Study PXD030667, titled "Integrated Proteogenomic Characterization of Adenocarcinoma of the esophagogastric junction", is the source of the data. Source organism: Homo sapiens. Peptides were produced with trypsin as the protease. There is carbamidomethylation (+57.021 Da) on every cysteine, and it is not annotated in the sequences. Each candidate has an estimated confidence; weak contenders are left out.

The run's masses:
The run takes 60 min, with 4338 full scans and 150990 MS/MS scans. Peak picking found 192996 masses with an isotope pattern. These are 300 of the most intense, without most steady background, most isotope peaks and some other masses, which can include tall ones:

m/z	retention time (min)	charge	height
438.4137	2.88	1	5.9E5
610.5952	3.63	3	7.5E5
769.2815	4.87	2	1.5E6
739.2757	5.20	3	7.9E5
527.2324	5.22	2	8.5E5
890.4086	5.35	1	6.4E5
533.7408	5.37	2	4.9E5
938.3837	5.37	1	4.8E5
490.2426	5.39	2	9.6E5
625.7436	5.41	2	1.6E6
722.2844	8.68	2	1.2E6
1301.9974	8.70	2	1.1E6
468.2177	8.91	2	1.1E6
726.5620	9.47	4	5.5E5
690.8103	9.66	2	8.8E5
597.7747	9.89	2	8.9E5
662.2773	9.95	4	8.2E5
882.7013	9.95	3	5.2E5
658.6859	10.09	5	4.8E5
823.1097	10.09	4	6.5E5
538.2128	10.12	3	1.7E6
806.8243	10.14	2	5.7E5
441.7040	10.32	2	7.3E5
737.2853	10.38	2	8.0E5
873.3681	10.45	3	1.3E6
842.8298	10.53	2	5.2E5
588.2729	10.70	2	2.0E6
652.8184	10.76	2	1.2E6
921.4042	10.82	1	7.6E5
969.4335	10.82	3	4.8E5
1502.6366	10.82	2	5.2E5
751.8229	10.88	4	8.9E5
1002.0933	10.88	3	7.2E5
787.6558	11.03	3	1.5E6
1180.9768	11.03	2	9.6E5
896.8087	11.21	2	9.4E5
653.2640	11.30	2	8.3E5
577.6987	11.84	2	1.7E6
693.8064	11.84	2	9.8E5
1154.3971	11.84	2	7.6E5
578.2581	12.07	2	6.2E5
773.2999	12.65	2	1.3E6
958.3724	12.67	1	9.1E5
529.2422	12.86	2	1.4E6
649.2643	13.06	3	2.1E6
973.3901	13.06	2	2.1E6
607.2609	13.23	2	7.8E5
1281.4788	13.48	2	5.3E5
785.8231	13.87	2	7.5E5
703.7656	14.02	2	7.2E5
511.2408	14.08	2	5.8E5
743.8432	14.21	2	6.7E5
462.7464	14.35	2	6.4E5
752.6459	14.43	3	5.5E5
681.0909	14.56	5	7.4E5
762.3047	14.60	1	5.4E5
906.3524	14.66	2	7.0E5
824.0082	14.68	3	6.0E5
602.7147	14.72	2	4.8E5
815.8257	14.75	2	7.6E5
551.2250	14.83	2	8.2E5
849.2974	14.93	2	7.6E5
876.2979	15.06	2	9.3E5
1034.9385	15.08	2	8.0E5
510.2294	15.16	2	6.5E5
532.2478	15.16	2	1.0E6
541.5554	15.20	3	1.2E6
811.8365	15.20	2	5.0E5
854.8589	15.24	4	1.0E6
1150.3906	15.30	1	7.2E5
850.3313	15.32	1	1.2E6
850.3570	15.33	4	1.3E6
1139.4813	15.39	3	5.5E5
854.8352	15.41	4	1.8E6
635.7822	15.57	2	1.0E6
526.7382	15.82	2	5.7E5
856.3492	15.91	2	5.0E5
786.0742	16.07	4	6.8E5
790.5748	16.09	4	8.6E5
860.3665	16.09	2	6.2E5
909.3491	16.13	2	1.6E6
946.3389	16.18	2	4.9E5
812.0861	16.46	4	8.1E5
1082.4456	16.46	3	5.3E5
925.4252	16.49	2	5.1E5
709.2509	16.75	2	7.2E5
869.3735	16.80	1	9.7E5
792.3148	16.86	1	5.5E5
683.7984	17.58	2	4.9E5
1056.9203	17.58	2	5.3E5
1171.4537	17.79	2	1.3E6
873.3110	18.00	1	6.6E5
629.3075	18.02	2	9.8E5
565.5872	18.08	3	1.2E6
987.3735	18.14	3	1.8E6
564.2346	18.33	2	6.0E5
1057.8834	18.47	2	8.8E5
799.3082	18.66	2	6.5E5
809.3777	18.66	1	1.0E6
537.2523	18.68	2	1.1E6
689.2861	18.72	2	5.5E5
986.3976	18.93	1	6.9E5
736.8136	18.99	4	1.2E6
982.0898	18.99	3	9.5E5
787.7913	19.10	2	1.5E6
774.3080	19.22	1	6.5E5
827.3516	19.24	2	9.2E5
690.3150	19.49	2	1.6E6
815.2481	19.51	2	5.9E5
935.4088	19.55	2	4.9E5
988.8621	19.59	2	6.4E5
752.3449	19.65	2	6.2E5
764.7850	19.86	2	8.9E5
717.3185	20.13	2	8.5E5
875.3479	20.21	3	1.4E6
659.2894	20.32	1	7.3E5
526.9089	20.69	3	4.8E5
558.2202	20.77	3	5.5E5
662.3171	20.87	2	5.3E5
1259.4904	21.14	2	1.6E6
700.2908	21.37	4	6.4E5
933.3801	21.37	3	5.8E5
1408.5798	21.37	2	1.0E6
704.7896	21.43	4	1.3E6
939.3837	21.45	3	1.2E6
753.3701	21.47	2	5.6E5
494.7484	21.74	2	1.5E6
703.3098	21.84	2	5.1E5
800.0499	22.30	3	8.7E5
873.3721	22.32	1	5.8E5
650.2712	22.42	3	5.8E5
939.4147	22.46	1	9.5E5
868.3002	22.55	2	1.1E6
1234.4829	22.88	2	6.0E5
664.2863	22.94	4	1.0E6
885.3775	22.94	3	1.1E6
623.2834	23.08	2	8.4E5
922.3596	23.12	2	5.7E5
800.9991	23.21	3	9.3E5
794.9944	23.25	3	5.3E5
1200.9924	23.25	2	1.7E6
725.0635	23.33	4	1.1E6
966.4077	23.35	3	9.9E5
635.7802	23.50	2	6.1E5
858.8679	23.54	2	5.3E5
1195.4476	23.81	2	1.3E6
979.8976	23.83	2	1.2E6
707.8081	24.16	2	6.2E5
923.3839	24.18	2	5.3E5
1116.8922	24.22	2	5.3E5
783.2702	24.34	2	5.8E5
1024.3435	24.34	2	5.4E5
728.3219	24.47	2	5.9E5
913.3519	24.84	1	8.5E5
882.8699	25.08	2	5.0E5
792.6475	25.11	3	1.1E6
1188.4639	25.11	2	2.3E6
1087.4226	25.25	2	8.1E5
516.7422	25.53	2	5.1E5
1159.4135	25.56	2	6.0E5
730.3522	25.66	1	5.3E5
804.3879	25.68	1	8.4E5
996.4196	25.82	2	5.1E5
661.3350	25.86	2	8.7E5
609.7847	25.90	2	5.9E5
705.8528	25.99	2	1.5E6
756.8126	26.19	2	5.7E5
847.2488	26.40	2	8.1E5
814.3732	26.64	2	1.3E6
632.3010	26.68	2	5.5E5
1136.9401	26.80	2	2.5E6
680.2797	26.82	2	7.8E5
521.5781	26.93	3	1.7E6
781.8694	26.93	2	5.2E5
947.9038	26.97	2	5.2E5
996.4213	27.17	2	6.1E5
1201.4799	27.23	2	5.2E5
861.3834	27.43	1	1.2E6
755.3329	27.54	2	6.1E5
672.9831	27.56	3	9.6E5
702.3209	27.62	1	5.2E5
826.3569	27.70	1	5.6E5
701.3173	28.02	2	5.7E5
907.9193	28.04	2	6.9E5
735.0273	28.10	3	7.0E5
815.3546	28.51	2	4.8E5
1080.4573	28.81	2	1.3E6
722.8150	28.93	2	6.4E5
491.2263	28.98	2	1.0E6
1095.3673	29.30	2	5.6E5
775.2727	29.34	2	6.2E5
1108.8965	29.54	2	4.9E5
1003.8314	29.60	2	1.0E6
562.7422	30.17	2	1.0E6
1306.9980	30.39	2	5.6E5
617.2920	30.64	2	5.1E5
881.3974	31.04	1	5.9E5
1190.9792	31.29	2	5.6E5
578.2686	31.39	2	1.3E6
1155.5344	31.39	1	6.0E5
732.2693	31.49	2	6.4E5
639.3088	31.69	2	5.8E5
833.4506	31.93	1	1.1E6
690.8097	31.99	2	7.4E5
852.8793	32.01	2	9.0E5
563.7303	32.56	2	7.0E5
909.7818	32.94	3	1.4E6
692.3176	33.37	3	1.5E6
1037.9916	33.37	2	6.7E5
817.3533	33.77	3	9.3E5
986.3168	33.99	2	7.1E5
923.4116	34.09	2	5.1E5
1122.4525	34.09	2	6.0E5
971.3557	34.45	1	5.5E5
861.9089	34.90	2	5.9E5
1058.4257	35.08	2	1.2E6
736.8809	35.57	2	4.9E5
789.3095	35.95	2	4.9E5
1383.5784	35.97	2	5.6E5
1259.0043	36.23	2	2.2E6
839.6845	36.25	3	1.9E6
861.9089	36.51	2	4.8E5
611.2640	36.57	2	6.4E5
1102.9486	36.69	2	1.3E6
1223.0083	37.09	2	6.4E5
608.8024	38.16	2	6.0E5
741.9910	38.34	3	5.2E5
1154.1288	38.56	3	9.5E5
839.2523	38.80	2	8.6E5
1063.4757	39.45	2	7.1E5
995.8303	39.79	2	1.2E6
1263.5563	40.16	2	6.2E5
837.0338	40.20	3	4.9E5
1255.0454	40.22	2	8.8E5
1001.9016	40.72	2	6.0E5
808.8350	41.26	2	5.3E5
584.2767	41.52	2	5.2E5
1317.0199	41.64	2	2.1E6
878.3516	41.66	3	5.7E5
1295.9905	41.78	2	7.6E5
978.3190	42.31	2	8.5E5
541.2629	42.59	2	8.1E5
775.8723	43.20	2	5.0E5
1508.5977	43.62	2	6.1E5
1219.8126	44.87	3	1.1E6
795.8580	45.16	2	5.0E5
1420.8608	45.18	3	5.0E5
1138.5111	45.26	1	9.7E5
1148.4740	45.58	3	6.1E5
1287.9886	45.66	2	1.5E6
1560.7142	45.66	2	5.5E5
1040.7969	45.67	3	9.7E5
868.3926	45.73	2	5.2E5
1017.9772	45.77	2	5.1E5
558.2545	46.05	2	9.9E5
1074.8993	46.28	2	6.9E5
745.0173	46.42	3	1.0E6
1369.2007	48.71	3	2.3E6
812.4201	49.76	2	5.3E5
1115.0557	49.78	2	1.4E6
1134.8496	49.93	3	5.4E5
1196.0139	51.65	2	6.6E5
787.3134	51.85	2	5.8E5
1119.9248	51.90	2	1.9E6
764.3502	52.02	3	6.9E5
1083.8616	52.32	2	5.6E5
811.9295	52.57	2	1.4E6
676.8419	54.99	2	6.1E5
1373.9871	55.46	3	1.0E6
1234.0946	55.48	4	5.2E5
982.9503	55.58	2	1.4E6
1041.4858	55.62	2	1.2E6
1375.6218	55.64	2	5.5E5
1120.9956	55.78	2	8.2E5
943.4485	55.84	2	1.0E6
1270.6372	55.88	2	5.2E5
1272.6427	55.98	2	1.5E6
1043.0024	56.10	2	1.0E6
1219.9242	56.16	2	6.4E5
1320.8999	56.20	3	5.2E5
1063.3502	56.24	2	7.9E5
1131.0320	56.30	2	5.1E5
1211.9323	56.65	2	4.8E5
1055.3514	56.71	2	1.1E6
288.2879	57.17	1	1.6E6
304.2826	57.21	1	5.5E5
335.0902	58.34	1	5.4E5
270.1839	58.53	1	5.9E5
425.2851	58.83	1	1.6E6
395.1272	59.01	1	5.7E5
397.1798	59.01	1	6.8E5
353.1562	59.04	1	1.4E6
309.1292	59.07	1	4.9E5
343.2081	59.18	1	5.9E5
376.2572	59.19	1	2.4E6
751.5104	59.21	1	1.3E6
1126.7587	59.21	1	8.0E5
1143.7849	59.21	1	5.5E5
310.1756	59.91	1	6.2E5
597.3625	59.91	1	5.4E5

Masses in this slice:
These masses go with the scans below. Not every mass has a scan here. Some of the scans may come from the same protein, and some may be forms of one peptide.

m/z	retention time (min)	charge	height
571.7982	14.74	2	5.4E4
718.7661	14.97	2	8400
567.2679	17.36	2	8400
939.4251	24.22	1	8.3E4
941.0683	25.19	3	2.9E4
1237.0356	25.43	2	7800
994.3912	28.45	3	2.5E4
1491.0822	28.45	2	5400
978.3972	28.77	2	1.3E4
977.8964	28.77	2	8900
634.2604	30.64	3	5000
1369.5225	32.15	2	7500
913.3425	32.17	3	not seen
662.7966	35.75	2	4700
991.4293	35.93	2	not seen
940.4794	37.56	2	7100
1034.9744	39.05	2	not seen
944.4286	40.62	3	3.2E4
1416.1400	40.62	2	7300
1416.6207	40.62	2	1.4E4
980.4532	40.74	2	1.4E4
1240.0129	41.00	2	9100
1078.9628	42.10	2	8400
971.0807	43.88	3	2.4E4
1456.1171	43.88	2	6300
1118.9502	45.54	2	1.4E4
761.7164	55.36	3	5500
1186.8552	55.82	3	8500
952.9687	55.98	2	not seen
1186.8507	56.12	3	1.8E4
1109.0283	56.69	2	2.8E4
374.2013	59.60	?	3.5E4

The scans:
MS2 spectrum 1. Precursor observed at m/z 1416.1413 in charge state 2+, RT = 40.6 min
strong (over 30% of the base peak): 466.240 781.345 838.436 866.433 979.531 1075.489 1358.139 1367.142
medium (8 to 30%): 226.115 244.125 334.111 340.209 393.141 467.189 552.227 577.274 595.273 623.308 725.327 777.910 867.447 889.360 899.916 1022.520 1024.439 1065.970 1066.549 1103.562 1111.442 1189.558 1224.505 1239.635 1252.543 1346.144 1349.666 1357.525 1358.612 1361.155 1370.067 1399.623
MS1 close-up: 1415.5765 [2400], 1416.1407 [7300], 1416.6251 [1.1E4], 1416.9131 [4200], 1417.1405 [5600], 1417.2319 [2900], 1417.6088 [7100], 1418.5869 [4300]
Best hit: GSVILDSGHLSTASSS[Phospho]DDLKGEEGSFR [0.40] or GSVILDSGHLSTASS[Phospho]SDDLKGEEGSFR [0.20] or GSVILDSGHLSTAS[Phospho]SSDDLKGEEGSFR [0.15] or GSVILDSGHLST[Phospho]ASSSDDLKGEEGSFR [0.10]
Same sequence; the site is what is uncertain.
From: Unconventional myosin-XVIIIa (MYO18A, Q92614)
Annotated peaks for the leading candidate: 226.115 -> b3-H2O | 244.125 -> b3 | 466.240 -> y4 | 577.274 -> y5-H2O | 595.273 -> y5 | 781.345 -> y7 | 838.436 -> a9 | 866.433 -> b9 | 979.531 -> b10 | 1022.520 -> y9 | 1066.549 -> b11 | 1367.142 -> p-H3PO4^2

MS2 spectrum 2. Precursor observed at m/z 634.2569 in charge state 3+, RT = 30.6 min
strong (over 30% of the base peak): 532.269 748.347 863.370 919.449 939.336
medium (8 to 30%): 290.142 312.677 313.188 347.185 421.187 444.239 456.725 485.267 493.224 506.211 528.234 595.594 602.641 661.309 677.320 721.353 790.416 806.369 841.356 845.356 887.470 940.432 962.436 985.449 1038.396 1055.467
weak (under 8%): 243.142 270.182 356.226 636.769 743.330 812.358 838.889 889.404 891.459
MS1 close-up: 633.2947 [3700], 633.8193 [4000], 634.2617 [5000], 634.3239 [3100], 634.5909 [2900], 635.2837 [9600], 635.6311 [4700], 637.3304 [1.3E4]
Best hit: NKLEGDS[Phospho]DVDSELEDR [0.99]
From: Unconventional myosin-XVIIIa (MYO18A, Q92614)
Annotated peaks: 243.142 -> b2 | 290.142 -> y2 | 356.226 -> b3 | 421.187 -> b8-H3PO4^2 | 485.267 -> b4 | 528.234 -> b10-H3PO4^2 | 532.269 -> y4 | 661.309 -> y5 | 748.347 -> y6 | 841.356 -> b8-H3PO4 | 845.356 -> y7-H2O | 863.370 -> y7 | 939.336 -> b8 | 940.432 -> b9-H3PO4 | 962.436 -> y8 | 1038.396 -> b9 | 1055.467 -> b10-H3PO4

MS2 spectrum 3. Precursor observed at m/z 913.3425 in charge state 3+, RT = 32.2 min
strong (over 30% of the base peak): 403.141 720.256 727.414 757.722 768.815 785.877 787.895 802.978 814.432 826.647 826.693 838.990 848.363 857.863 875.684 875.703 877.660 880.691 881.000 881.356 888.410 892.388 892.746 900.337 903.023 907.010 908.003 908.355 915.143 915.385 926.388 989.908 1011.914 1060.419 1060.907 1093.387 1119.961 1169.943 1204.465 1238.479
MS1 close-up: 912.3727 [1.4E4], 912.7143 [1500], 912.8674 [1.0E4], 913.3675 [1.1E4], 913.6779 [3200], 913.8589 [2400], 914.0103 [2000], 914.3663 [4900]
Best hit: none found

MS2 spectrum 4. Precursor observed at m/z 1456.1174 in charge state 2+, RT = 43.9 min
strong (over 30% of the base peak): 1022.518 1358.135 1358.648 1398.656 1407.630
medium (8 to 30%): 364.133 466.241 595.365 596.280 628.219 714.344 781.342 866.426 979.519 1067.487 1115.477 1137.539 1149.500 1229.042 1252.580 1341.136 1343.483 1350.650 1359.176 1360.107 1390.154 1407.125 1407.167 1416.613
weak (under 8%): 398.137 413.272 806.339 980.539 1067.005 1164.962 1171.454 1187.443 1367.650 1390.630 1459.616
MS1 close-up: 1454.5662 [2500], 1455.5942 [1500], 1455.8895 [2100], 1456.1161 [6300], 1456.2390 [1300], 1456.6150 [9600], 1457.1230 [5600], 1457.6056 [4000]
Best hit: GSVILDSGHLS[Phospho]TASSS[Phospho]DDLKGEEGSFR [0.15] or GSVILDSGHLSTAS[Phospho]SS[Phospho]DDLKGEEGSFR [0.10] or GSVILDSGHLS[Phospho]TAS[Phospho]SSDDLKGEEGSFR [0.10] or GSVILDSGHLSTASS[Phospho]S[Phospho]DDLKGEEGSFR [0.10]
Same sequence; the site is what is uncertain.
From: Unconventional myosin-XVIIIa (MYO18A, Q92614), if the peptide is right
Annotated peaks for the leading candidate: 413.272 -> internal SVIL | 466.241 -> y4 | 781.342 -> y7 | 866.426 -> b9 | 979.519 -> b10 | 1022.518 -> y9 | 1137.539 -> y10 | 1229.042 -> y23-H3PO4^2 | 1252.580 -> y11 | 1407.125 -> p-H3PO4^2

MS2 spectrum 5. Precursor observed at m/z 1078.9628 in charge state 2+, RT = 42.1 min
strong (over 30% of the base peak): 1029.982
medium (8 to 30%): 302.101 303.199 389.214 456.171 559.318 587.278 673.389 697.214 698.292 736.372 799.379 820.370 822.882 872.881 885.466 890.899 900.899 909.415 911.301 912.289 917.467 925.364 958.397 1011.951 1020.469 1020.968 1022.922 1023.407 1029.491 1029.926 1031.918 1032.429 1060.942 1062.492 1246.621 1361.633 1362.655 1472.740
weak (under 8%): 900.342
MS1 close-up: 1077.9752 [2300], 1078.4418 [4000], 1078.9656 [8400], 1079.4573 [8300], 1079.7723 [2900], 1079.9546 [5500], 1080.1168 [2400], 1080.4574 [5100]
Best hit: LEGDS[Phospho]DVDSELEDRVDGVK [0.90]
From: Unconventional myosin-XVIIIa (MYO18A, Q92614)
Annotated peaks: 303.199 -> y3 | 673.389 -> y6 | 697.214 -> b6 | 698.292 -> b7-H3PO4 | 822.882 -> y15-H3PO4^2 | 900.342 -> b9-H3PO4 | 911.301 -> b8 | 917.467 -> y8 | 1029.982 -> p-H3PO4^2 | 1246.621 -> y11 | 1361.633 -> y12

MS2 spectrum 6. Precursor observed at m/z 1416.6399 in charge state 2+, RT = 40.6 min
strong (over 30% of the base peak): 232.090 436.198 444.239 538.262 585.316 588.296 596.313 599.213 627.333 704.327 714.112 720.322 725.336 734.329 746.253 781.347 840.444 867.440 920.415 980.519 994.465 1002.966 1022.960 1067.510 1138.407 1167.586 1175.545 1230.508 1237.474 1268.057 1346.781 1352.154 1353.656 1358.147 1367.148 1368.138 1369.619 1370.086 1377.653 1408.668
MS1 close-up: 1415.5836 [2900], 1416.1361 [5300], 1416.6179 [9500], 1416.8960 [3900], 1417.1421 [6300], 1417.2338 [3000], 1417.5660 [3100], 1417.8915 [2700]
Best hit: GSVILDSGHLS[Phospho]TASSSDDLKGEEGSFR selected as M+1 [0.15] or GS[Phospho]VILDSGHLSTASSSDDLKGEEGSFR selected as M+1 [0.10] or GSVILDSGHLSTASSS[Phospho]DDLKGEEGSFR selected as M+1 [0.10] or GSVILDS[Phospho]GHLSTASSSDDLKGEEGSFR selected as M+1 [0.05]
Same sequence; the site is what is uncertain.
From: Unconventional myosin-XVIIIa (MYO18A, Q92614), if the peptide is right
Annotated peaks for the leading candidate: 585.316 -> b6 | 781.347 -> y7 | 1002.966 -> y19-H3PO4^2 | 1367.148 -> p-H3PO4^2

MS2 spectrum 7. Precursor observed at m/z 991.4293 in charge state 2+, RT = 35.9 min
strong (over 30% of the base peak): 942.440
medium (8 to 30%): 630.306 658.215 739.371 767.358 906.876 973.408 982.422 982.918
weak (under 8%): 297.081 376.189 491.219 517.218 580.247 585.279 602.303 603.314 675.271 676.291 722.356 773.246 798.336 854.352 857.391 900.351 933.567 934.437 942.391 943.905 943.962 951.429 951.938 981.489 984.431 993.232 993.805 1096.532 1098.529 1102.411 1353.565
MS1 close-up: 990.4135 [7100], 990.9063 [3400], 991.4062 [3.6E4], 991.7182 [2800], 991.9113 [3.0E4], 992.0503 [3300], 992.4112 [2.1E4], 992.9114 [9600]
Best hit: VASGSDLHLTDIDS[Phospho]DSNR [0.95]
From: Unconventional myosin-XVIIIa (MYO18A, Q92614)
Annotated peaks: 376.189 -> y3 | 491.219 -> y4 | 517.218 -> b6 | 630.306 -> b7 | 658.215 -> y5 | 675.271 -> y6-H3PO4 | 739.371 -> a8 | 767.358 -> b8 | 773.246 -> y6 | 854.352 -> y15-NH3^2 | 857.391 -> y16-H3PO4^2 | 942.440 -> p-H3PO4^2 | 981.489 -> b10 | 982.422 -> p-H2O^2 | 982.918 -> p-NH3^2 | 1096.532 -> b11 | 1102.411 -> y9

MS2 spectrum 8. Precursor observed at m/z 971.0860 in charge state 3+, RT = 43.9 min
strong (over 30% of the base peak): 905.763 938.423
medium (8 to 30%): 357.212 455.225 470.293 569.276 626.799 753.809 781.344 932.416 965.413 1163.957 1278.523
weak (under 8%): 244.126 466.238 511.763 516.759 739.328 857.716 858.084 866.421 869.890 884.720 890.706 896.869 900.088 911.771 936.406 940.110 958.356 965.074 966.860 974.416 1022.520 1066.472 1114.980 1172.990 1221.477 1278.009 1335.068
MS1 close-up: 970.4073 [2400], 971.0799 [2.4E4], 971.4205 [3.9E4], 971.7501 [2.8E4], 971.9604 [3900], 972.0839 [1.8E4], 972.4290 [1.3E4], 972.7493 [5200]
Best hit: GSVILDSGHLS[Phospho]TASSS[Phospho]DDLKGEEGSFR [0.20] or GSVILDSGHLS[Phospho]TASS[Phospho]SDDLKGEEGSFR [0.15] or GSVILDSGHLSTAS[Phospho]SS[Phospho]DDLKGEEGSFR [0.15] or GSVILDSGHLSTAS[Phospho]S[Phospho]SDDLKGEEGSFR [0.15]
Same sequence; the site is what is uncertain.
From: Unconventional myosin-XVIIIa (MYO18A, Q92614), if the peptide is right
Annotated peaks for the leading candidate: 244.126 -> b3 | 357.212 -> b4 | 455.225 -> y8^2 | 466.238 -> y4 | 470.293 -> b5 | 511.763 -> y9^2 | 569.276 -> y10^2 | 626.799 -> y11^2 | 753.809 -> y13^2 | 781.344 -> y7 | 866.421 -> b9 | 938.423 -> p-H3PO4^3 | 958.356 -> y17-NH3^2 | 965.074 -> p-H2O^3 | 965.413 -> p-NH3^3 | 966.860 -> y17^2 | 974.416 -> y18-H3PO4^2 | 1022.520 -> y9 | 1114.980 -> y21-H3PO4^2 | 1163.957 -> y21^2 | 1221.477 -> y22^2 | 1278.009 -> y23^2

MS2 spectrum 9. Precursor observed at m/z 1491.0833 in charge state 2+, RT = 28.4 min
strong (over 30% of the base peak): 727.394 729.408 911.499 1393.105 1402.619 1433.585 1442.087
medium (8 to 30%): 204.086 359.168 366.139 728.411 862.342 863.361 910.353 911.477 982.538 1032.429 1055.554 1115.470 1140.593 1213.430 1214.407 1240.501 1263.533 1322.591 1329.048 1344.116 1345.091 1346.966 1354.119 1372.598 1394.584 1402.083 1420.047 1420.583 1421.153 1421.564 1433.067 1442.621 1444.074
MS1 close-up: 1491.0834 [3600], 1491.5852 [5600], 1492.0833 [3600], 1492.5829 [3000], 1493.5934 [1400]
Best hit: SRDESASETS[Phospho]T[Phospho]PS[Phospho]EHSAAPSPQVEVR [0.30] or SRDES[Phospho]ASETST[Phospho]PS[Phospho]EHSAAPSPQVEVR [0.10] or SRDESAS[Phospho]ETST[Phospho]PS[Phospho]EHSAAPSPQVEVR [0.10] or SRDESASET[Phospho]ST[Phospho]PS[Phospho]EHSAAPSPQVEVR [0.05]
Same sequence; the site is what is uncertain.
From: Unconventional myosin-XVIIIa (MYO18A, Q92614), if the peptide is right
Annotated peaks for the leading candidate: 359.168 -> b3 | 862.342 -> b8 | 911.499 -> y8 | 982.538 -> y9 | 1032.429 -> b10-H3PO4 | 1140.593 -> y11 | 1213.430 -> b11-H3PO4 | 1442.087 -> p-H3PO4^2

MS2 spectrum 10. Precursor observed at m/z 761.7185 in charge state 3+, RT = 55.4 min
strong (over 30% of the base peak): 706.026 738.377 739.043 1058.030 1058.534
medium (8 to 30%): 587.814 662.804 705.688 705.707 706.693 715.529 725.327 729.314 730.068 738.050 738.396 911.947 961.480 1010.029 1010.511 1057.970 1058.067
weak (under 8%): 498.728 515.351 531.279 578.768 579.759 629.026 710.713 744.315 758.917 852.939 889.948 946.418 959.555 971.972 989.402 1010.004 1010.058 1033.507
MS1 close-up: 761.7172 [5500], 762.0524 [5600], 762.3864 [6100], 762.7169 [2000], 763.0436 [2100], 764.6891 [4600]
Best hit: APPPVAYNPIHS[Phospho]PSYPLAALK [0.50] or APPPVAY[Phospho]NPIHSPSYPLAALK [0.05]
Same sequence; the site is what is uncertain.
From: Synaptopodin-2 (SYNPO2, Q9UMS6), if the peptide is right
Annotated peaks for the leading candidate: 515.351 -> y5 | 662.804 -> b12^2 | 738.050 -> y20^3 | 959.555 -> y9 | 1058.030 -> y19^2

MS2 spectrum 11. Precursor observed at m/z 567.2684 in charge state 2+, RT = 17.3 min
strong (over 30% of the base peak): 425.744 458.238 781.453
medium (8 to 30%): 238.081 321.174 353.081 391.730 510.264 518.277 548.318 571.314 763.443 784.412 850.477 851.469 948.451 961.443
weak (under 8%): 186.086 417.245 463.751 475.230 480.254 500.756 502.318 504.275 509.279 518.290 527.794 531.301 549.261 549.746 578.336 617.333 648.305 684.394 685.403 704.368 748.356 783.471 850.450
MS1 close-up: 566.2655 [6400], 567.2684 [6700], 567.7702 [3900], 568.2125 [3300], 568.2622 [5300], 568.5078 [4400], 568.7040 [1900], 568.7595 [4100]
Best hit: GQS[Phospho]PLLHSSK [0.99]
From: Unconventional myosin-XVIIIa (MYO18A, Q92614)
Annotated peaks: 186.086 -> b2 | 321.174 -> y3 | 353.081 -> b3 | 425.744 -> y8-H3PO4^2 | 458.238 -> y4 | 518.277 -> p-H3PO4^2 | 548.318 -> internal PLLHS | 571.314 -> y5 | 578.336 -> b6-H3PO4 | 684.394 -> y6 | 763.443 -> y7-H2O | 781.453 -> y7 | 850.477 -> y8-H3PO4 | 948.451 -> y8

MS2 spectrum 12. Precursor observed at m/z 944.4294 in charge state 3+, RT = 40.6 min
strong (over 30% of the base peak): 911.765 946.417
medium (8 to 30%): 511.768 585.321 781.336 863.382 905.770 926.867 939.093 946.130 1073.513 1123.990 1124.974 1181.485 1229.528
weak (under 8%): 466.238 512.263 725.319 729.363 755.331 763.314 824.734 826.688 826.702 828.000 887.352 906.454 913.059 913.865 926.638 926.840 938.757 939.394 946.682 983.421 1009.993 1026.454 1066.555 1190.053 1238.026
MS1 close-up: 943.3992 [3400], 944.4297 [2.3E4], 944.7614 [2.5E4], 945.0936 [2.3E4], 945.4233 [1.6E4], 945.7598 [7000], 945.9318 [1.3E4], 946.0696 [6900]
Best hit: GSVILDSGHLSTASSS[Phospho]DDLKGEEGSFR [0.25] or GSVILDSGHLSTASS[Phospho]SDDLKGEEGSFR [0.20] or GSVILDSGHLSTAS[Phospho]SSDDLKGEEGSFR [0.20] or GSVILDSGHLST[Phospho]ASSSDDLKGEEGSFR [0.10]
Same sequence; the site is what is uncertain.
From: Unconventional myosin-XVIIIa (MYO18A, Q92614), if the peptide is right
Annotated peaks for the leading candidate: 466.238 -> y4 | 511.768 -> y9^2 | 585.321 -> b6 | 729.363 -> b8 | 781.336 -> y7 | 863.382 -> y24^3 | 911.765 -> p-H3PO4^3 | 926.867 -> y17^2 | 938.757 -> p-NH3^3 | 983.421 -> y18^2 | 1066.555 -> b11 | 1123.990 -> y21^2 | 1181.485 -> y22^2 | 1229.528 -> y23-NH3^2 | 1238.026 -> y23^2

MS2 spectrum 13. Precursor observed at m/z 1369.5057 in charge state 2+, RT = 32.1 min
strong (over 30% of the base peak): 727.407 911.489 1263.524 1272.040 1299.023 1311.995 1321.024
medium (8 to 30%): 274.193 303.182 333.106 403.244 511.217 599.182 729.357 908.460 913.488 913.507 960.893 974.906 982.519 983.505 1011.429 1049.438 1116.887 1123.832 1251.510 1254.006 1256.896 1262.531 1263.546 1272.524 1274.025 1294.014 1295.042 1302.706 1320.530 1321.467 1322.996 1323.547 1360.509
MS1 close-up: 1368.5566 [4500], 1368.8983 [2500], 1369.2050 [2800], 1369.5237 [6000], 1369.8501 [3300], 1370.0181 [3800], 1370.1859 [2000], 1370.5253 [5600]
Best hit: DESASETS[Phospho]TPS[Phospho]EHS[Phospho]AAPSPQVEVR [0.20] or DESASETS[Phospho]T[Phospho]PSEHS[Phospho]AAPSPQVEVR [0.10] or DESASETST[Phospho]PS[Phospho]EHS[Phospho]AAPSPQVEVR [0.10] or DES[Phospho]ASETSTPS[Phospho]EHS[Phospho]AAPSPQVEVR [0.05]
Same sequence; the site is what is uncertain.
From: Unconventional myosin-XVIIIa (MYO18A, Q92614), if the peptide is right
Annotated peaks for the leading candidate: 727.407 -> y6 | 911.489 -> y8 | 960.893 -> y17-H3PO4^2 | 982.519 -> y9 | 1011.429 -> y18-H3PO4^2 | 1311.995 -> y23^2 | 1320.530 -> p-H3PO4^2 | 1360.509 -> p-H2O^2

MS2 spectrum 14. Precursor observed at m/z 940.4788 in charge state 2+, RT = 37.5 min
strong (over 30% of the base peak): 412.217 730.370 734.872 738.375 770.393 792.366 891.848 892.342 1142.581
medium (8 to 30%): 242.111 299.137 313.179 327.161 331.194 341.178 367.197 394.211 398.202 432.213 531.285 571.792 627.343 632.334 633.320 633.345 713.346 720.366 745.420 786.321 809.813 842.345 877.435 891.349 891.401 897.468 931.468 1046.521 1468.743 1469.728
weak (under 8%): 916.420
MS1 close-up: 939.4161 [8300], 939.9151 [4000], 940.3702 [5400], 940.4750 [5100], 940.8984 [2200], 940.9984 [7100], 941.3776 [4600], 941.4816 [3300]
Best hit: SPGVAPTQPPAFPTSNPSK [0.90]
From: Synaptopodin-2 (SYNPO2, Q9UMS6)
Annotated peaks: 242.111 -> b3 | 331.194 -> y3 | 341.178 -> b4 | 394.211 -> b5-H2O | 398.202 -> internal APTQ | 412.217 -> b5 | 571.792 -> y11^2 | 633.320 -> y6 | 713.346 -> y7-NH3 | 720.366 -> b8-H2O | 730.370 -> y7 | 734.872 -> y14^2 | 738.375 -> b8 | 770.393 -> y15^2 | 877.435 -> y8 | 931.468 -> p-H2O^2 | 1142.581 -> y11 | 1468.743 -> y14

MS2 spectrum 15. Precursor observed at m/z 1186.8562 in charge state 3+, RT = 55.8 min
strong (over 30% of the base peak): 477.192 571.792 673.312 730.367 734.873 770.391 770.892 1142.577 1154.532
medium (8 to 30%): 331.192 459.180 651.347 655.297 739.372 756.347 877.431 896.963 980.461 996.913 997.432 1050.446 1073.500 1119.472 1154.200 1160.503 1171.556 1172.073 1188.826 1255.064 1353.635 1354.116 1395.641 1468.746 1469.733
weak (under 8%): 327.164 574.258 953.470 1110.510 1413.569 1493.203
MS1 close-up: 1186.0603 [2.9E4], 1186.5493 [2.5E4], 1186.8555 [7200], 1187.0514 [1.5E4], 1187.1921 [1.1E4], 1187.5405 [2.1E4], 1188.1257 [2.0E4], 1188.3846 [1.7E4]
Against scan 14, the neutral mass is about 1678.60 Da heavier. The peaks in common include scan 14's y3, y7, y8, y11, y11^2, y14, y14^2 and y15^2.
Best hit: SSSSQPVT[Phospho]PVS[Phospho]PVWS[Phospho]PGVAPTQPPAFPTSNPSK [0.85]
From: Synaptopodin-2 (SYNPO2, Q9UMS6)
Annotated peaks: 327.164 -> internal PTQ | 331.192 -> y3 | 459.180 -> b5-H2O | 477.192 -> b5 | 571.792 -> y11^2 | 574.258 -> internal PVT[Phospho]PV | 655.297 -> b7-H2O | 673.312 -> b7 | 730.367 -> y7 | 734.873 -> y14^2 | 756.347 -> b8-H3PO4 | 770.391 -> y15^2 | 770.892 -> y15^2 iso1 | 877.431 -> y8 | 896.963 -> y18^2 | 980.461 -> y19^2 | 1050.446 -> b10 | 1073.500 -> y20^2 | 1119.472 -> b11-H3PO4 | 1142.577 -> y11 | 1154.200 -> p-H3PO4^3 | 1154.532 -> p-H3PO4^3 iso1 | 1171.556 -> y22^2 | 1255.064 -> y23^2 | 1413.569 -> b13 | 1468.746 -> y14

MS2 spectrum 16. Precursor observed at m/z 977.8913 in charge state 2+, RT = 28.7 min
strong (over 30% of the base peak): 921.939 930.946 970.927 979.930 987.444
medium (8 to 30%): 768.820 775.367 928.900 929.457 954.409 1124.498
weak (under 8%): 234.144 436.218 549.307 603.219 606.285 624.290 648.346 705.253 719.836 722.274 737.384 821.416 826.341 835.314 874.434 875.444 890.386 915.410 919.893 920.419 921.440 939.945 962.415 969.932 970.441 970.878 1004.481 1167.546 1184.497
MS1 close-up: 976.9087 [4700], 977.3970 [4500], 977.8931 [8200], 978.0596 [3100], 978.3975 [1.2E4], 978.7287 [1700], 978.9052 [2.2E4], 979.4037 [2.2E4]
Best hit: ESSDPSSYNS[Phospho]SGQLMASK [0.85]
From: Proteinase-activated receptor 1 (F2R, P25116)
Annotated peaks: 234.144 -> y2 | 436.218 -> y4 | 549.307 -> y5 | 603.219 -> b6 | 719.836 -> y14-H3PO4^2 | 768.820 -> y14^2 | 821.416 -> y8 | 826.341 -> y15^2 | 835.314 -> b8-H2O | 928.900 -> p-H3PO4^2 | 1004.481 -> y10-H3PO4 | 1167.546 -> y11-H3PO4

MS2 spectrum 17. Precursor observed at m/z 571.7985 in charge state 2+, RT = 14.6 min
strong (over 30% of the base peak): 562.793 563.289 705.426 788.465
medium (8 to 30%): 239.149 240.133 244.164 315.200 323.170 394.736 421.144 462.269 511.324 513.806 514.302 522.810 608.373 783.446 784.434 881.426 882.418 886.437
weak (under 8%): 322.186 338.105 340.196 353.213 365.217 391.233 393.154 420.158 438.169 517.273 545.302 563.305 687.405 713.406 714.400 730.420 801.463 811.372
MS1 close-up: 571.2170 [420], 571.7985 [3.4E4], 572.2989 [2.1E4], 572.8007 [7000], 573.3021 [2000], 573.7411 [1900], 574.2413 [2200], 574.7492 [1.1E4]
Best hit: QKT[Phospho]PPPVAPK [0.99]
From: Synaptopodin-2 (SYNPO2, Q9UMS6)
Annotated peaks: 239.149 -> b2-H2O | 240.133 -> b2-NH3 | 244.164 -> y2 | 315.200 -> y3 | 340.196 -> b3-H3PO4 | 353.213 -> y7^2 | 365.217 -> internal PPVA | 391.233 -> internal PPPV | 394.736 -> y8-H3PO4^2 | 420.158 -> b3-H2O | 421.144 -> b3-NH3 | 438.169 -> b3 | 462.269 -> internal PPPVA | 511.324 -> y5 | 522.810 -> p-H3PO4^2 | 562.793 -> p-H2O^2 | 563.289 -> p-NH3^2 | 608.373 -> y6 | 705.426 -> y7 | 730.420 -> b7-H3PO4 | 788.465 -> y8-H3PO4 | 801.463 -> b8-H3PO4 | 811.372 -> b7-NH3 | 881.426 -> b8-H2O | 882.418 -> b8-NH3 | 886.437 -> y8

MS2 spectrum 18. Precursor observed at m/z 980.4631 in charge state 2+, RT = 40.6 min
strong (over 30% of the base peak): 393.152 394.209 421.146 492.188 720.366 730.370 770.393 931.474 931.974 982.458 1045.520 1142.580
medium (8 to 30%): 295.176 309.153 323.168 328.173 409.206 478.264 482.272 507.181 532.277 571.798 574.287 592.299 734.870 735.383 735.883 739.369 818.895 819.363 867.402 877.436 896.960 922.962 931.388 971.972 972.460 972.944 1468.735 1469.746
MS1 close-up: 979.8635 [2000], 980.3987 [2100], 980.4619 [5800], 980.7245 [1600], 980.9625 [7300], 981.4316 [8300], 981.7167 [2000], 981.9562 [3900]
Relative to scan 14, the neutral mass is about 79.97 Da heavier. The peaks in common include scan 14's y7, y8, y11, y11^2, y14, y14^2 and y15^2. Moved by the same mass: scan 14's b4 to 421.146, b5 to 492.188.
Best hit: S[Phospho]PGVAPTQPPAFPTSNPSK [0.99]
From: Synaptopodin-2 (SYNPO2, Q9UMS6)
Annotated peaks: 323.168 -> b4-H3PO4 | 393.152 -> a4 | 394.209 -> b5-H3PO4 | 421.146 -> b4 | 492.188 -> b5 | 532.277 -> y5 | 571.798 -> y11^2 | 592.299 -> b7-H3PO4 | 720.366 -> b8-H3PO4 | 730.370 -> y7 | 734.870 -> y14^2 | 770.393 -> y15^2 | 877.436 -> y8 | 896.960 -> y18^2 | 931.474 -> p-H3PO4^2 | 931.974 -> p-H3PO4^2 iso1 | 1045.520 -> y10 | 1142.580 -> y11 | 1468.735 -> y14 | 1469.746 -> y14 iso1

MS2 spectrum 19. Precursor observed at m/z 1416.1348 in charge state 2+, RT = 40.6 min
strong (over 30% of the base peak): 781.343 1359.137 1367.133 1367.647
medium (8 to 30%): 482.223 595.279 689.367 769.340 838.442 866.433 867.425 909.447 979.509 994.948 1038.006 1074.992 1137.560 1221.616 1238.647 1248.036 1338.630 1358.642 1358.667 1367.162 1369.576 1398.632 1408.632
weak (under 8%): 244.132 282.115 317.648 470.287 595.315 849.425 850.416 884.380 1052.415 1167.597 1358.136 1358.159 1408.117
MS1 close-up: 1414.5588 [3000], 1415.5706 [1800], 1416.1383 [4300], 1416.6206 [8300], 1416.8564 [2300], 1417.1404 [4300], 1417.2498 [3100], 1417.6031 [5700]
Best hit: GSVILDSGHLSTASSS[Phospho]DDLKGEEGSFR [0.50] or GSVILDSGHLSTASS[Phospho]SDDLKGEEGSFR [0.30] or GSVILDSGHLSTAS[Phospho]SSDDLKGEEGSFR [0.10]
Same sequence; the site is what is uncertain.
From: Unconventional myosin-XVIIIa (MYO18A, Q92614)
Annotated peaks for the leading candidate: 244.132 -> b3 | 595.279 -> y5 | 781.343 -> y7 | 838.442 -> a9 | 866.433 -> b9 | 909.447 -> y8 | 979.509 -> b10 | 1074.992 -> y21-H3PO4^2 | 1137.560 -> y10 | 1167.597 -> b12 | 1238.647 -> b13 | 1338.630 -> y26-H3PO4^2 | 1367.162 -> p-H3PO4^2 | 1408.632 -> y13-H3PO4

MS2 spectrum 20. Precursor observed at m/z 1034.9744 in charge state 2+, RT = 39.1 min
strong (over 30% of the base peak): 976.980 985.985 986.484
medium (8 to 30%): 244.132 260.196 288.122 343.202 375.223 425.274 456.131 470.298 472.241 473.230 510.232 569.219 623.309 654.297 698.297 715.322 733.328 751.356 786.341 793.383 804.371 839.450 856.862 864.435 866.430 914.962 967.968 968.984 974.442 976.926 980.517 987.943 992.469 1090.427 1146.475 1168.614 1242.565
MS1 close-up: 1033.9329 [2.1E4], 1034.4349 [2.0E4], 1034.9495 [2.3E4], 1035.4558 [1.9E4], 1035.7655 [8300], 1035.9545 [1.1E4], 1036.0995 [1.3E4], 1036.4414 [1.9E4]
Best hit: GSVILDSGHLSTASSS[Phospho]DDLK [0.35] or GSVILDSGHLSTASS[Phospho]SDDLK [0.25] or GSVILDSGHLSTAS[Phospho]SSDDLK [0.20]
Same sequence; the site is what is uncertain.
From: Unconventional myosin-XVIIIa (MYO18A, Q92614)
Annotated peaks for the leading candidate: 244.132 -> b3 | 260.196 -> y2 | 375.223 -> y3 | 470.298 -> b5 | 472.241 -> y4-H2O | 473.230 -> y4-NH3 | 733.328 -> y7-H3PO4 | 751.356 -> y15-H3PO4^2 | 804.371 -> y8-H3PO4 | 856.862 -> y16^2 | 864.435 -> y17-H3PO4^2 | 866.430 -> b9 | 985.985 -> p-H3PO4^2 | 986.484 -> p-H3PO4^2 iso1 | 992.469 -> y10-H3PO4 | 1090.427 -> y10

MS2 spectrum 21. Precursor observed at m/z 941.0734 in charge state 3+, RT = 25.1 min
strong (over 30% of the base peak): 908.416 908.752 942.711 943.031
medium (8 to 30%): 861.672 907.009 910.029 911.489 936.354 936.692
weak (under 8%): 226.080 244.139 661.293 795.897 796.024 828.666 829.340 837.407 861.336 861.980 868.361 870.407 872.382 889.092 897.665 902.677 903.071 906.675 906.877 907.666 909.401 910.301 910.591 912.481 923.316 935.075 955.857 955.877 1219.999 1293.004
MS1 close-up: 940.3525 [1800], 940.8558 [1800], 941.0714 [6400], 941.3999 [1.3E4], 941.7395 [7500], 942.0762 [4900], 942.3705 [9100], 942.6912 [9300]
Best hit: SRDESASETST[Phospho]PSEHSAAPSPQVEVR [0.25] or SRDESASETSTPSEHS[Phospho]AAPSPQVEVR [0.05] or SRDES[Phospho]ASETSTPSEHSAAPSPQVEVR [0.05] or SRDESAS[Phospho]ETSTPSEHSAAPSPQVEVR [0.05]
Same sequence; the site is what is uncertain.
From: Unconventional myosin-XVIIIa (MYO18A, Q92614), if the peptide is right
Annotated peaks for the leading candidate: 244.139 -> b2 | 795.897 -> y15^2 | 837.407 -> y16-H3PO4^2 | 906.877 -> b18-H3PO4^2 | 908.416 -> p-H3PO4^3 | 908.752 -> p-H3PO4^3 iso1 | 911.489 -> y8 | 935.075 -> p-H2O^3 | 955.877 -> b18^2

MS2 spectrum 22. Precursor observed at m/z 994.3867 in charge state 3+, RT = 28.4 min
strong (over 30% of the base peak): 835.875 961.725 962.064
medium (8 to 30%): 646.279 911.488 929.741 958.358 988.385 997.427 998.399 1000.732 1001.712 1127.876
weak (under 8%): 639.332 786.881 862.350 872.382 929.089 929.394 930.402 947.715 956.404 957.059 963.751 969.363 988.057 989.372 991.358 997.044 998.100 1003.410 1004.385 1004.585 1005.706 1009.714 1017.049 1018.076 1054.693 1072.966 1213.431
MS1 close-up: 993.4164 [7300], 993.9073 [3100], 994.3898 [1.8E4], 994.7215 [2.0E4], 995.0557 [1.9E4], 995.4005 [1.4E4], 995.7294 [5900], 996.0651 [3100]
Best hit: SRDESASETS[Phospho]T[Phospho]PSEHS[Phospho]AAPSPQVEVR [0.10] or SRDESASET[Phospho]ST[Phospho]PSEHS[Phospho]AAPSPQVEVR [0.10] or SRDESASETS[Phospho]T[Phospho]PS[Phospho]EHSAAPSPQVEVR [0.10] or SRDESASET[Phospho]ST[Phospho]PS[Phospho]EHSAAPSPQVEVR [0.05]
Same sequence; the site is what is uncertain.
From: Unconventional myosin-XVIIIa (MYO18A, Q92614), if the peptide is right
Annotated peaks for the leading candidate: 646.279 -> b6 | 786.881 -> y15-H3PO4^2 | 835.875 -> y15^2 | 862.350 -> b8 | 911.488 -> y8 | 961.725 -> p-H3PO4^3 | 962.064 -> p-H3PO4^3 iso1 | 988.385 -> p-H2O^3 | 1127.876 -> b20^2 | 1213.431 -> b11-H3PO4

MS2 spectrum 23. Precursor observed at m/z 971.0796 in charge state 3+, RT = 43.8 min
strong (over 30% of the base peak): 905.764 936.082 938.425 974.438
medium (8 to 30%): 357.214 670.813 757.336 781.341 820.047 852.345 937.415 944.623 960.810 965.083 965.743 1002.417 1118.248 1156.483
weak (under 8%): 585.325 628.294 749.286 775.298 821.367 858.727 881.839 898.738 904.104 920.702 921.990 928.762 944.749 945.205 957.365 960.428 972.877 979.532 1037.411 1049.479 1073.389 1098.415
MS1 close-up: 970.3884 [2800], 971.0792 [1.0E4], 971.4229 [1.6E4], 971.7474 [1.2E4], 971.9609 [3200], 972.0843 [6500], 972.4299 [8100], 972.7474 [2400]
Best hit: unassigned

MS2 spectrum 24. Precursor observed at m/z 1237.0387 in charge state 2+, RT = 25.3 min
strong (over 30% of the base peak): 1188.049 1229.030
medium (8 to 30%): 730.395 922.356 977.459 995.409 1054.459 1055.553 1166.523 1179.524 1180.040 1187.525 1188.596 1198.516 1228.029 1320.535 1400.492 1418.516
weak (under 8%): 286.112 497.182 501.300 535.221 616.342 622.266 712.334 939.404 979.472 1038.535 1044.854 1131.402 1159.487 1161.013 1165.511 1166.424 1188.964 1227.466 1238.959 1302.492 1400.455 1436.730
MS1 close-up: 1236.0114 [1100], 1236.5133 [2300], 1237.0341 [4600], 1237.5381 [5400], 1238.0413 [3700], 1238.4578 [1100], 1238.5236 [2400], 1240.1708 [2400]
Best hit: SLAPDRS[Phospho]DDEHDPLDNTSRPR [0.70] or S[Phospho]LAPDRSDDEHDPLDNTSRPR [0.20]
Same sequence; the site is what is uncertain.
From: Unconventional myosin-XVIIIa (MYO18A, Q92614)
Annotated peaks for the leading candidate: 616.342 -> y5 | 730.395 -> y6 | 922.356 -> b8 | 939.404 -> b9-H3PO4 | 995.409 -> y16^2 | 1038.535 -> y9-NH3 | 1055.553 -> y9 | 1166.424 -> b10 | 1188.049 -> p-H3PO4^2 | 1228.029 -> p-H2O^2 | 1320.535 -> b12-H3PO4 | 1400.492 -> b12-H2O | 1418.516 -> b12

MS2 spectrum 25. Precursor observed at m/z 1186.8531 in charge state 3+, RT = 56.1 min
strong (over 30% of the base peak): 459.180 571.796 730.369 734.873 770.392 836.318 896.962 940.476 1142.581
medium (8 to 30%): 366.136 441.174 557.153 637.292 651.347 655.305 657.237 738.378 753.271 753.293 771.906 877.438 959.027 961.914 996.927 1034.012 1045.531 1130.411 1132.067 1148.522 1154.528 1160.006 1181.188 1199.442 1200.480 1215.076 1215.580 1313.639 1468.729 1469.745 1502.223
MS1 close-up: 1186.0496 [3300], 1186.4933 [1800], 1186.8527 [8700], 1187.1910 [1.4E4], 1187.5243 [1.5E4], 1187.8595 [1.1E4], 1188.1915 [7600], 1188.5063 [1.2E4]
Best hit: S[Phospho]SSSQPVT[Phospho]PVS[Phospho]PVWSPGVAPTQPPAFPTSNPSK [0.35] or SSS[Phospho]SQPVT[Phospho]PVS[Phospho]PVWSPGVAPTQPPAFPTSNPSK [0.15] or SSSS[Phospho]QPVT[Phospho]PVS[Phospho]PVWSPGVAPTQPPAFPTSNPSK [0.15] or SS[Phospho]SSQPVT[Phospho]PVS[Phospho]PVWSPGVAPTQPPAFPTSNPSK [0.15]
Same sequence; the site is what is uncertain.
From: Synaptopodin-2 (SYNPO2, Q9UMS6)
Annotated peaks for the leading candidate: 459.180 -> b5-H3PO4 | 557.153 -> b5 | 571.796 -> y11^2 | 655.305 -> b7-H3PO4 | 730.369 -> y7 | 734.873 -> y14^2 | 753.271 -> b7 | 770.392 -> y15^2 | 836.318 -> b8-H3PO4 | 877.438 -> y8 | 896.962 -> y18^2 | 940.476 -> y19^2 | 1045.531 -> y10 | 1130.411 -> b10 | 1142.581 -> y11 | 1181.188 -> p-NH3^3 | 1199.442 -> b11-H3PO4 | 1215.076 -> y23^2 | 1215.580 -> y23^2 iso1 | 1468.729 -> y14 | 1469.745 -> y14 iso1

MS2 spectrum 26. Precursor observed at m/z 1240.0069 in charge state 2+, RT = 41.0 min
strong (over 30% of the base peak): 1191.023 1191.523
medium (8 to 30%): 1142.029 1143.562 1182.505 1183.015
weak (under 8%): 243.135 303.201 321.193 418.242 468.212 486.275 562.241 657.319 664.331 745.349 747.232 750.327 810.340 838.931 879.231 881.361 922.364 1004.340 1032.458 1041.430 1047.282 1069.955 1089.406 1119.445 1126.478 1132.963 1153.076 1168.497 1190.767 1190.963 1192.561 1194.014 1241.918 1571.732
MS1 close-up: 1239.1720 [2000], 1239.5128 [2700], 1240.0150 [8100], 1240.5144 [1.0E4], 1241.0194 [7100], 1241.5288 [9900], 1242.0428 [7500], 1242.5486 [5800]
Best hit: NKLEGDS[Phospho]DVDS[Phospho]ELEDRVDGVK [0.60]
From: Unconventional myosin-XVIIIa (MYO18A, Q92614), if the peptide is right
Annotated peaks: 303.201 -> y3 | 657.319 -> b6 | 1069.955 -> y19-H3PO4^2 | 1183.015 -> y20^2 | 1191.023 -> p-H3PO4^2 | 1191.523 -> p-H3PO4^2 iso1

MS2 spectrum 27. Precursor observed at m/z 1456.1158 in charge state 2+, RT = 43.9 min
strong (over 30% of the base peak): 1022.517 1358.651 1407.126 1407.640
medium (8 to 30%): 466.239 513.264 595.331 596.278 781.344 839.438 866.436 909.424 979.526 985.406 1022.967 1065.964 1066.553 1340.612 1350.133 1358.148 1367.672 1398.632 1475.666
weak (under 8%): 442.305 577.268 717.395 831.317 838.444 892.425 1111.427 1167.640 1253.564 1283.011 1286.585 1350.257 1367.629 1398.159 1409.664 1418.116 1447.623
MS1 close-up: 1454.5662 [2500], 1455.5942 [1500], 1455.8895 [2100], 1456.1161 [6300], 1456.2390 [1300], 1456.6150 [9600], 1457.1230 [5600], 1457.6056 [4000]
Best hit: GSVILDSGHLSTAS[Phospho]SS[Phospho]DDLKGEEGSFR [0.15] or GSVILDSGHLSTASS[Phospho]S[Phospho]DDLKGEEGSFR [0.10] or GSVILDSGHLST[Phospho]ASSS[Phospho]DDLKGEEGSFR [0.10] or GSVILDSGHLSTAS[Phospho]S[Phospho]SDDLKGEEGSFR [0.10]
Same sequence; the site is what is uncertain.
From: Unconventional myosin-XVIIIa (MYO18A, Q92614), if the peptide is right
Annotated peaks for the leading candidate: 466.239 -> y4 | 577.268 -> y5-H2O | 781.344 -> y7 | 838.444 -> a9 | 866.436 -> b9 | 892.425 -> y8-NH3 | 979.526 -> b10 | 1022.517 -> y9 | 1065.964 -> b20^2 | 1066.553 -> b11 | 1111.427 -> y20-H2O^2 | 1407.126 -> p-H3PO4^2 | 1407.640 -> p-H3PO4^2 iso1 | 1447.623 -> p-NH3^2

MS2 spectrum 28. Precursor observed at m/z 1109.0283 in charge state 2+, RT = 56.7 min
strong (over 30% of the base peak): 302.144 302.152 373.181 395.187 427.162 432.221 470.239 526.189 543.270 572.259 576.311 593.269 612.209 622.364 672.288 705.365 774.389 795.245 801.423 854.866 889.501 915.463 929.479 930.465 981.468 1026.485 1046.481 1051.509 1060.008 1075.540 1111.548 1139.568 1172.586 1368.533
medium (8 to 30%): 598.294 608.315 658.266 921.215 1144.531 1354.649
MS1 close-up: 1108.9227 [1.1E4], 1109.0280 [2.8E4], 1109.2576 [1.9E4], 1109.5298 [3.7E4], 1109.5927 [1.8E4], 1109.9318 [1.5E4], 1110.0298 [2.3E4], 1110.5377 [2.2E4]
Best hit: GVSS[Phospho]PIAGPAQPPPWPQPAPW [0.45] or GVS[Phospho]SPIAGPAQPPPWPQPAPW [0.10]
Same sequence; the site is what is uncertain.
From: Synaptopodin-2 (SYNPO2, Q9UMS6), if the peptide is right
Annotated peaks for the leading candidate: 302.152 -> y2 | 373.181 -> y3 | 470.239 -> y4 | 598.294 -> y5 | 1075.540 -> y9 | 1172.586 -> y10 | 1354.649 -> y12-NH3

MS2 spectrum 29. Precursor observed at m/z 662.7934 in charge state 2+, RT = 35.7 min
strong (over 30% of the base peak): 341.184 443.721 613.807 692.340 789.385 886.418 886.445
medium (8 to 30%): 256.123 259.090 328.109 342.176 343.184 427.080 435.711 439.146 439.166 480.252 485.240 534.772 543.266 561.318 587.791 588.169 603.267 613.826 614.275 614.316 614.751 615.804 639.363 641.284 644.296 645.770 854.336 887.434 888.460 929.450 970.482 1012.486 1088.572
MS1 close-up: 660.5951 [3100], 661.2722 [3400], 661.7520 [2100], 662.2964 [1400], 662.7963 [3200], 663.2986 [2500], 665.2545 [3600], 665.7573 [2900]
Best hit: SAVT[Phospho]PPPDAFSR [0.95]
From: Synaptopodin-2 (SYNPO2, Q9UMS6)
Annotated peaks: 341.184 -> b4-H3PO4 | 439.166 -> b4 | 443.721 -> y8^2 | 480.252 -> y4 | 485.240 -> y9-H3PO4^2 | 534.772 -> y10-H3PO4^2 | 613.807 -> p-H3PO4^2 | 692.340 -> y6 | 789.385 -> y7 | 886.445 -> y8

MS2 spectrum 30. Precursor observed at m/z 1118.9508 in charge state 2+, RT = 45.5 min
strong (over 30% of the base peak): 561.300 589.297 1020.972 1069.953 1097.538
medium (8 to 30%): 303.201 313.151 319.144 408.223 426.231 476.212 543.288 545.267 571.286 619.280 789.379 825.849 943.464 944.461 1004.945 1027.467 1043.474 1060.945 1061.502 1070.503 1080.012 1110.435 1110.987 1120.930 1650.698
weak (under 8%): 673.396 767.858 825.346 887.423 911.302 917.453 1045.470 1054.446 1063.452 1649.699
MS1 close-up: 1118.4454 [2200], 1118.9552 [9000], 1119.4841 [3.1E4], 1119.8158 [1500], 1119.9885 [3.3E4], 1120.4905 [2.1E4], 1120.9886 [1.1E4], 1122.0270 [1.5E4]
Against scan 5, the neutral mass is about 79.98 Da heavier. The peaks in common include that scan's b8, y3, y6 and y8.
Best hit: LEGDS[Phospho]DVDS[Phospho]ELEDRVDGVK [0.60]
From: Unconventional myosin-XVIIIa (MYO18A, Q92614), if the peptide is right
Annotated peaks: 303.201 -> y3 | 571.286 -> y10-H2O^2 | 673.396 -> y6 | 911.302 -> b8 | 917.453 -> y8 | 1069.953 -> p-H3PO4^2 | 1110.435 -> p-NH3^2

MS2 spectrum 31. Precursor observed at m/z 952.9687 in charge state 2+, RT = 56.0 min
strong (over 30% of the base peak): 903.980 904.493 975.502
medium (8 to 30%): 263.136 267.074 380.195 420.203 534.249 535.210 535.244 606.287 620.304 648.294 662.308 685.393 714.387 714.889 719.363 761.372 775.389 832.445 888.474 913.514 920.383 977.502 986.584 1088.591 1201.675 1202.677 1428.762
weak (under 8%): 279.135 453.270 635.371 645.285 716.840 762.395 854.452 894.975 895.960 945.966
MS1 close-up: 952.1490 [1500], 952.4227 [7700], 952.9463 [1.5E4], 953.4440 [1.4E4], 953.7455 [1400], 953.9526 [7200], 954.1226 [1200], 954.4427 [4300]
Best hit: VS[Phospho]PNPELLSLLQNSEGK [0.99]
From: Synaptopodin-2 (SYNPO2, Q9UMS6)
Annotated peaks: 267.074 -> b2 | 380.195 -> b4-H3PO4 | 420.203 -> y4 | 453.270 -> internal PELL | 534.249 -> y5 | 606.287 -> b6-H3PO4 | 645.285 -> y6-NH3 | 662.308 -> y6 | 714.387 -> y13^2 | 719.363 -> b7-H3PO4 | 762.395 -> y14-H2O^2 | 775.389 -> y7 | 832.445 -> b8-H3PO4 | 854.452 -> y16-H3PO4^2 | 888.474 -> y8 | 903.980 -> p-H3PO4^2 | 975.502 -> y9 | 1088.591 -> y10 | 1201.675 -> y11 | 1202.677 -> y11 iso1

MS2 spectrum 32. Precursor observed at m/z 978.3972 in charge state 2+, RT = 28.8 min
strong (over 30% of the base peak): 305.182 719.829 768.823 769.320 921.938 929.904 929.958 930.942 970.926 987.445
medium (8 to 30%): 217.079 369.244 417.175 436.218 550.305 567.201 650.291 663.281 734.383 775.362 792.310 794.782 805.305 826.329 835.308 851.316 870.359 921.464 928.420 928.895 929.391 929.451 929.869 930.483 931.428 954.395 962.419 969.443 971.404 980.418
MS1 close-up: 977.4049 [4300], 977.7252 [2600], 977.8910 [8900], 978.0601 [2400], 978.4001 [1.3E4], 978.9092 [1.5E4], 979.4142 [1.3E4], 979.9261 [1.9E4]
Best hit: ESSDPSSYNS[Phospho]SGQLMASK selected as M+1 [0.45] or ESSDPSSYNSS[Phospho]GQLMASK selected as M+1 [0.30] or ESSDPSS[Phospho]YNSSGQLMASK selected as M+1 [0.10]
Same sequence; the site is what is uncertain.
From: Proteinase-activated receptor 1 (F2R, P25116), if the peptide is right
Annotated peaks for the leading candidate: 217.079 -> b2 | 305.182 -> y3 | 436.218 -> y4 | 719.829 -> y14-H3PO4^2 | 734.383 -> y7 | 768.823 -> y14^2 | 769.320 -> y14^2 iso1 | 826.329 -> y15^2 | 835.308 -> b8-H2O | 928.895 -> p-H3PO4^2 | 929.391 -> p-H3PO4^2 iso1 | 971.404 -> y9-NH3

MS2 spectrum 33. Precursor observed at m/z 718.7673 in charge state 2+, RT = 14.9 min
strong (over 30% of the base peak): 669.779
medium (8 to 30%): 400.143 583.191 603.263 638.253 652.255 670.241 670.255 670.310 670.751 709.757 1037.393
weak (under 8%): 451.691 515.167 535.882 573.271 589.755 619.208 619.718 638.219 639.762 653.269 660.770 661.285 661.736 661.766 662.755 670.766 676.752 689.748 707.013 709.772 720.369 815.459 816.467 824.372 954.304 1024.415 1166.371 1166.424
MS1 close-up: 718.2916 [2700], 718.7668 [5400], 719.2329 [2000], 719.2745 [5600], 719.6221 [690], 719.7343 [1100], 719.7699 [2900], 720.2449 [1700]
Best hit: SLAPDRS[Phospho]DDEHD [0.60]
From: Unconventional myosin-XVIIIa (MYO18A, Q92614), if the peptide is right
Annotated peaks: 400.143 -> y3 | 515.167 -> y4 | 583.191 -> y9^2 | 603.263 -> b11-H3PO4^2 | 652.255 -> b11^2 | 669.779 -> p-H3PO4^2 | 709.772 -> p-H2O^2 | 824.372 -> b8-H3PO4 | 1037.393 -> b9 | 1166.424 -> b10

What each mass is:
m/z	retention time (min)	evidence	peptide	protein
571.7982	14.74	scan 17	QKT[Phospho]PPPVAPK	SYNPO2
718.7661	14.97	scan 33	SLAPDRS[Phospho]DDEHD (uncertain)	MYO18A, if the peptide is right
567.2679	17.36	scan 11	GQS[Phospho]PLLHSSK	MYO18A
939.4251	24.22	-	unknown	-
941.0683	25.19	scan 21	SRDESASETST[Phospho]PSEHSAAPSPQVEVR (only a guess)	MYO18A, if the peptide is right
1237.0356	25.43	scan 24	SLAPDRS[Phospho]DDEHDPLDNTSRPR (site uncertain)	MYO18A
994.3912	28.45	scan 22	SRDESASETS[Phospho]T[Phospho]PSEHS[Phospho]AAPSPQVEVR (only a guess)	MYO18A, if the peptide is right
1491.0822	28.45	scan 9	SRDESASETS[Phospho]T[Phospho]PS[Phospho]EHSAAPSPQVEVR (only a guess)	MYO18A, if the peptide is right
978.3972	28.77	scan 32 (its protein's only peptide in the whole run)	ESSDPSSYNS[Phospho]SGQLMASK selected as M+1 (only a guess)	F2R, if the peptide is right (rests on one peptide)
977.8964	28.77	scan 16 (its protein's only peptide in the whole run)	ESSDPSSYNS[Phospho]SGQLMASK	F2R (rests on one peptide)
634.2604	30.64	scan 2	NKLEGDS[Phospho]DVDSELEDR	MYO18A
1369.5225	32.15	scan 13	DESASETS[Phospho]TPS[Phospho]EHS[Phospho]AAPSPQVEVR (only a guess)	MYO18A, if the peptide is right
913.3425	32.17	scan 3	unknown	-
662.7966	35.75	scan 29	SAVT[Phospho]PPPDAFSR	SYNPO2
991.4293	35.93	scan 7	VASGSDLHLTDIDS[Phospho]DSNR	MYO18A
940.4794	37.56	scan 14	SPGVAPTQPPAFPTSNPSK	SYNPO2
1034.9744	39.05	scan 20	GSVILDSGHLSTASSS[Phospho]DDLK (site uncertain)	MYO18A
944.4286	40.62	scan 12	GSVILDSGHLSTASSS[Phospho]DDLKGEEGSFR (only a guess)	MYO18A, if the peptide is right
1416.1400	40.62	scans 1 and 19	GSVILDSGHLSTASSS[Phospho]DDLKGEEGSFR (site uncertain)	MYO18A
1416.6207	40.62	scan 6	GSVILDSGHLS[Phospho]TASSSDDLKGEEGSFR selected as M+1 (only a guess)	MYO18A, if the peptide is right
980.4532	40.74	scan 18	S[Phospho]PGVAPTQPPAFPTSNPSK	SYNPO2
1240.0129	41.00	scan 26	NKLEGDS[Phospho]DVDS[Phospho]ELEDRVDGVK (uncertain)	MYO18A, if the peptide is right
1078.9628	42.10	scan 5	LEGDS[Phospho]DVDSELEDRVDGVK	MYO18A
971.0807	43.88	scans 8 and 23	GSVILDSGHLS[Phospho]TASSS[Phospho]DDLKGEEGSFR (only a guess)	MYO18A, if the peptide is right
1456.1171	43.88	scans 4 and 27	GSVILDSGHLS[Phospho]TASSS[Phospho]DDLKGEEGSFR (only a guess)	MYO18A, if the peptide is right
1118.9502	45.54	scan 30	LEGDS[Phospho]DVDS[Phospho]ELEDRVDGVK (uncertain)	MYO18A, if the peptide is right
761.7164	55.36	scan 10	APPPVAYNPIHS[Phospho]PSYPLAALK (only a guess)	SYNPO2, if the peptide is right
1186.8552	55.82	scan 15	SSSSQPVT[Phospho]PVS[Phospho]PVWS[Phospho]PGVAPTQPPAFPTSNPSK	SYNPO2
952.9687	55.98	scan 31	VS[Phospho]PNPELLSLLQNSEGK	SYNPO2
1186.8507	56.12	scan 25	S[Phospho]SSSQPVT[Phospho]PVS[Phospho]PVWSPGVAPTQPPAFPTSNPSK (site uncertain)	SYNPO2
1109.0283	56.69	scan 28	GVSS[Phospho]PIAGPAQPPPWPQPAPW (only a guess)	SYNPO2, if the peptide is right
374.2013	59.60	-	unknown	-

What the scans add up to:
- Scans 1, 2, 5, 7, 11, 19, 20 and 24: 7 peptides of Unconventional myosin-XVIIIa (MYO18A, Q92614). These scans cover residues 70-114, 914-923, 1964-1984 and 2014-2034 of its 2054 residues. Scans 4, 6, 8, 9, 12, 13, 21, 22, 26, 27, 30 and 33 may belong here too.
- Scans 14, 15, 17, 18, 25, 29 and 31: 5 peptides of Synaptopodin-2 (SYNPO2, Q9UMS6). These scans cover residues 623-634, 704-720, 753-762 and 767-799 of its 1093 residues. Scans 10 and 28 may belong here too.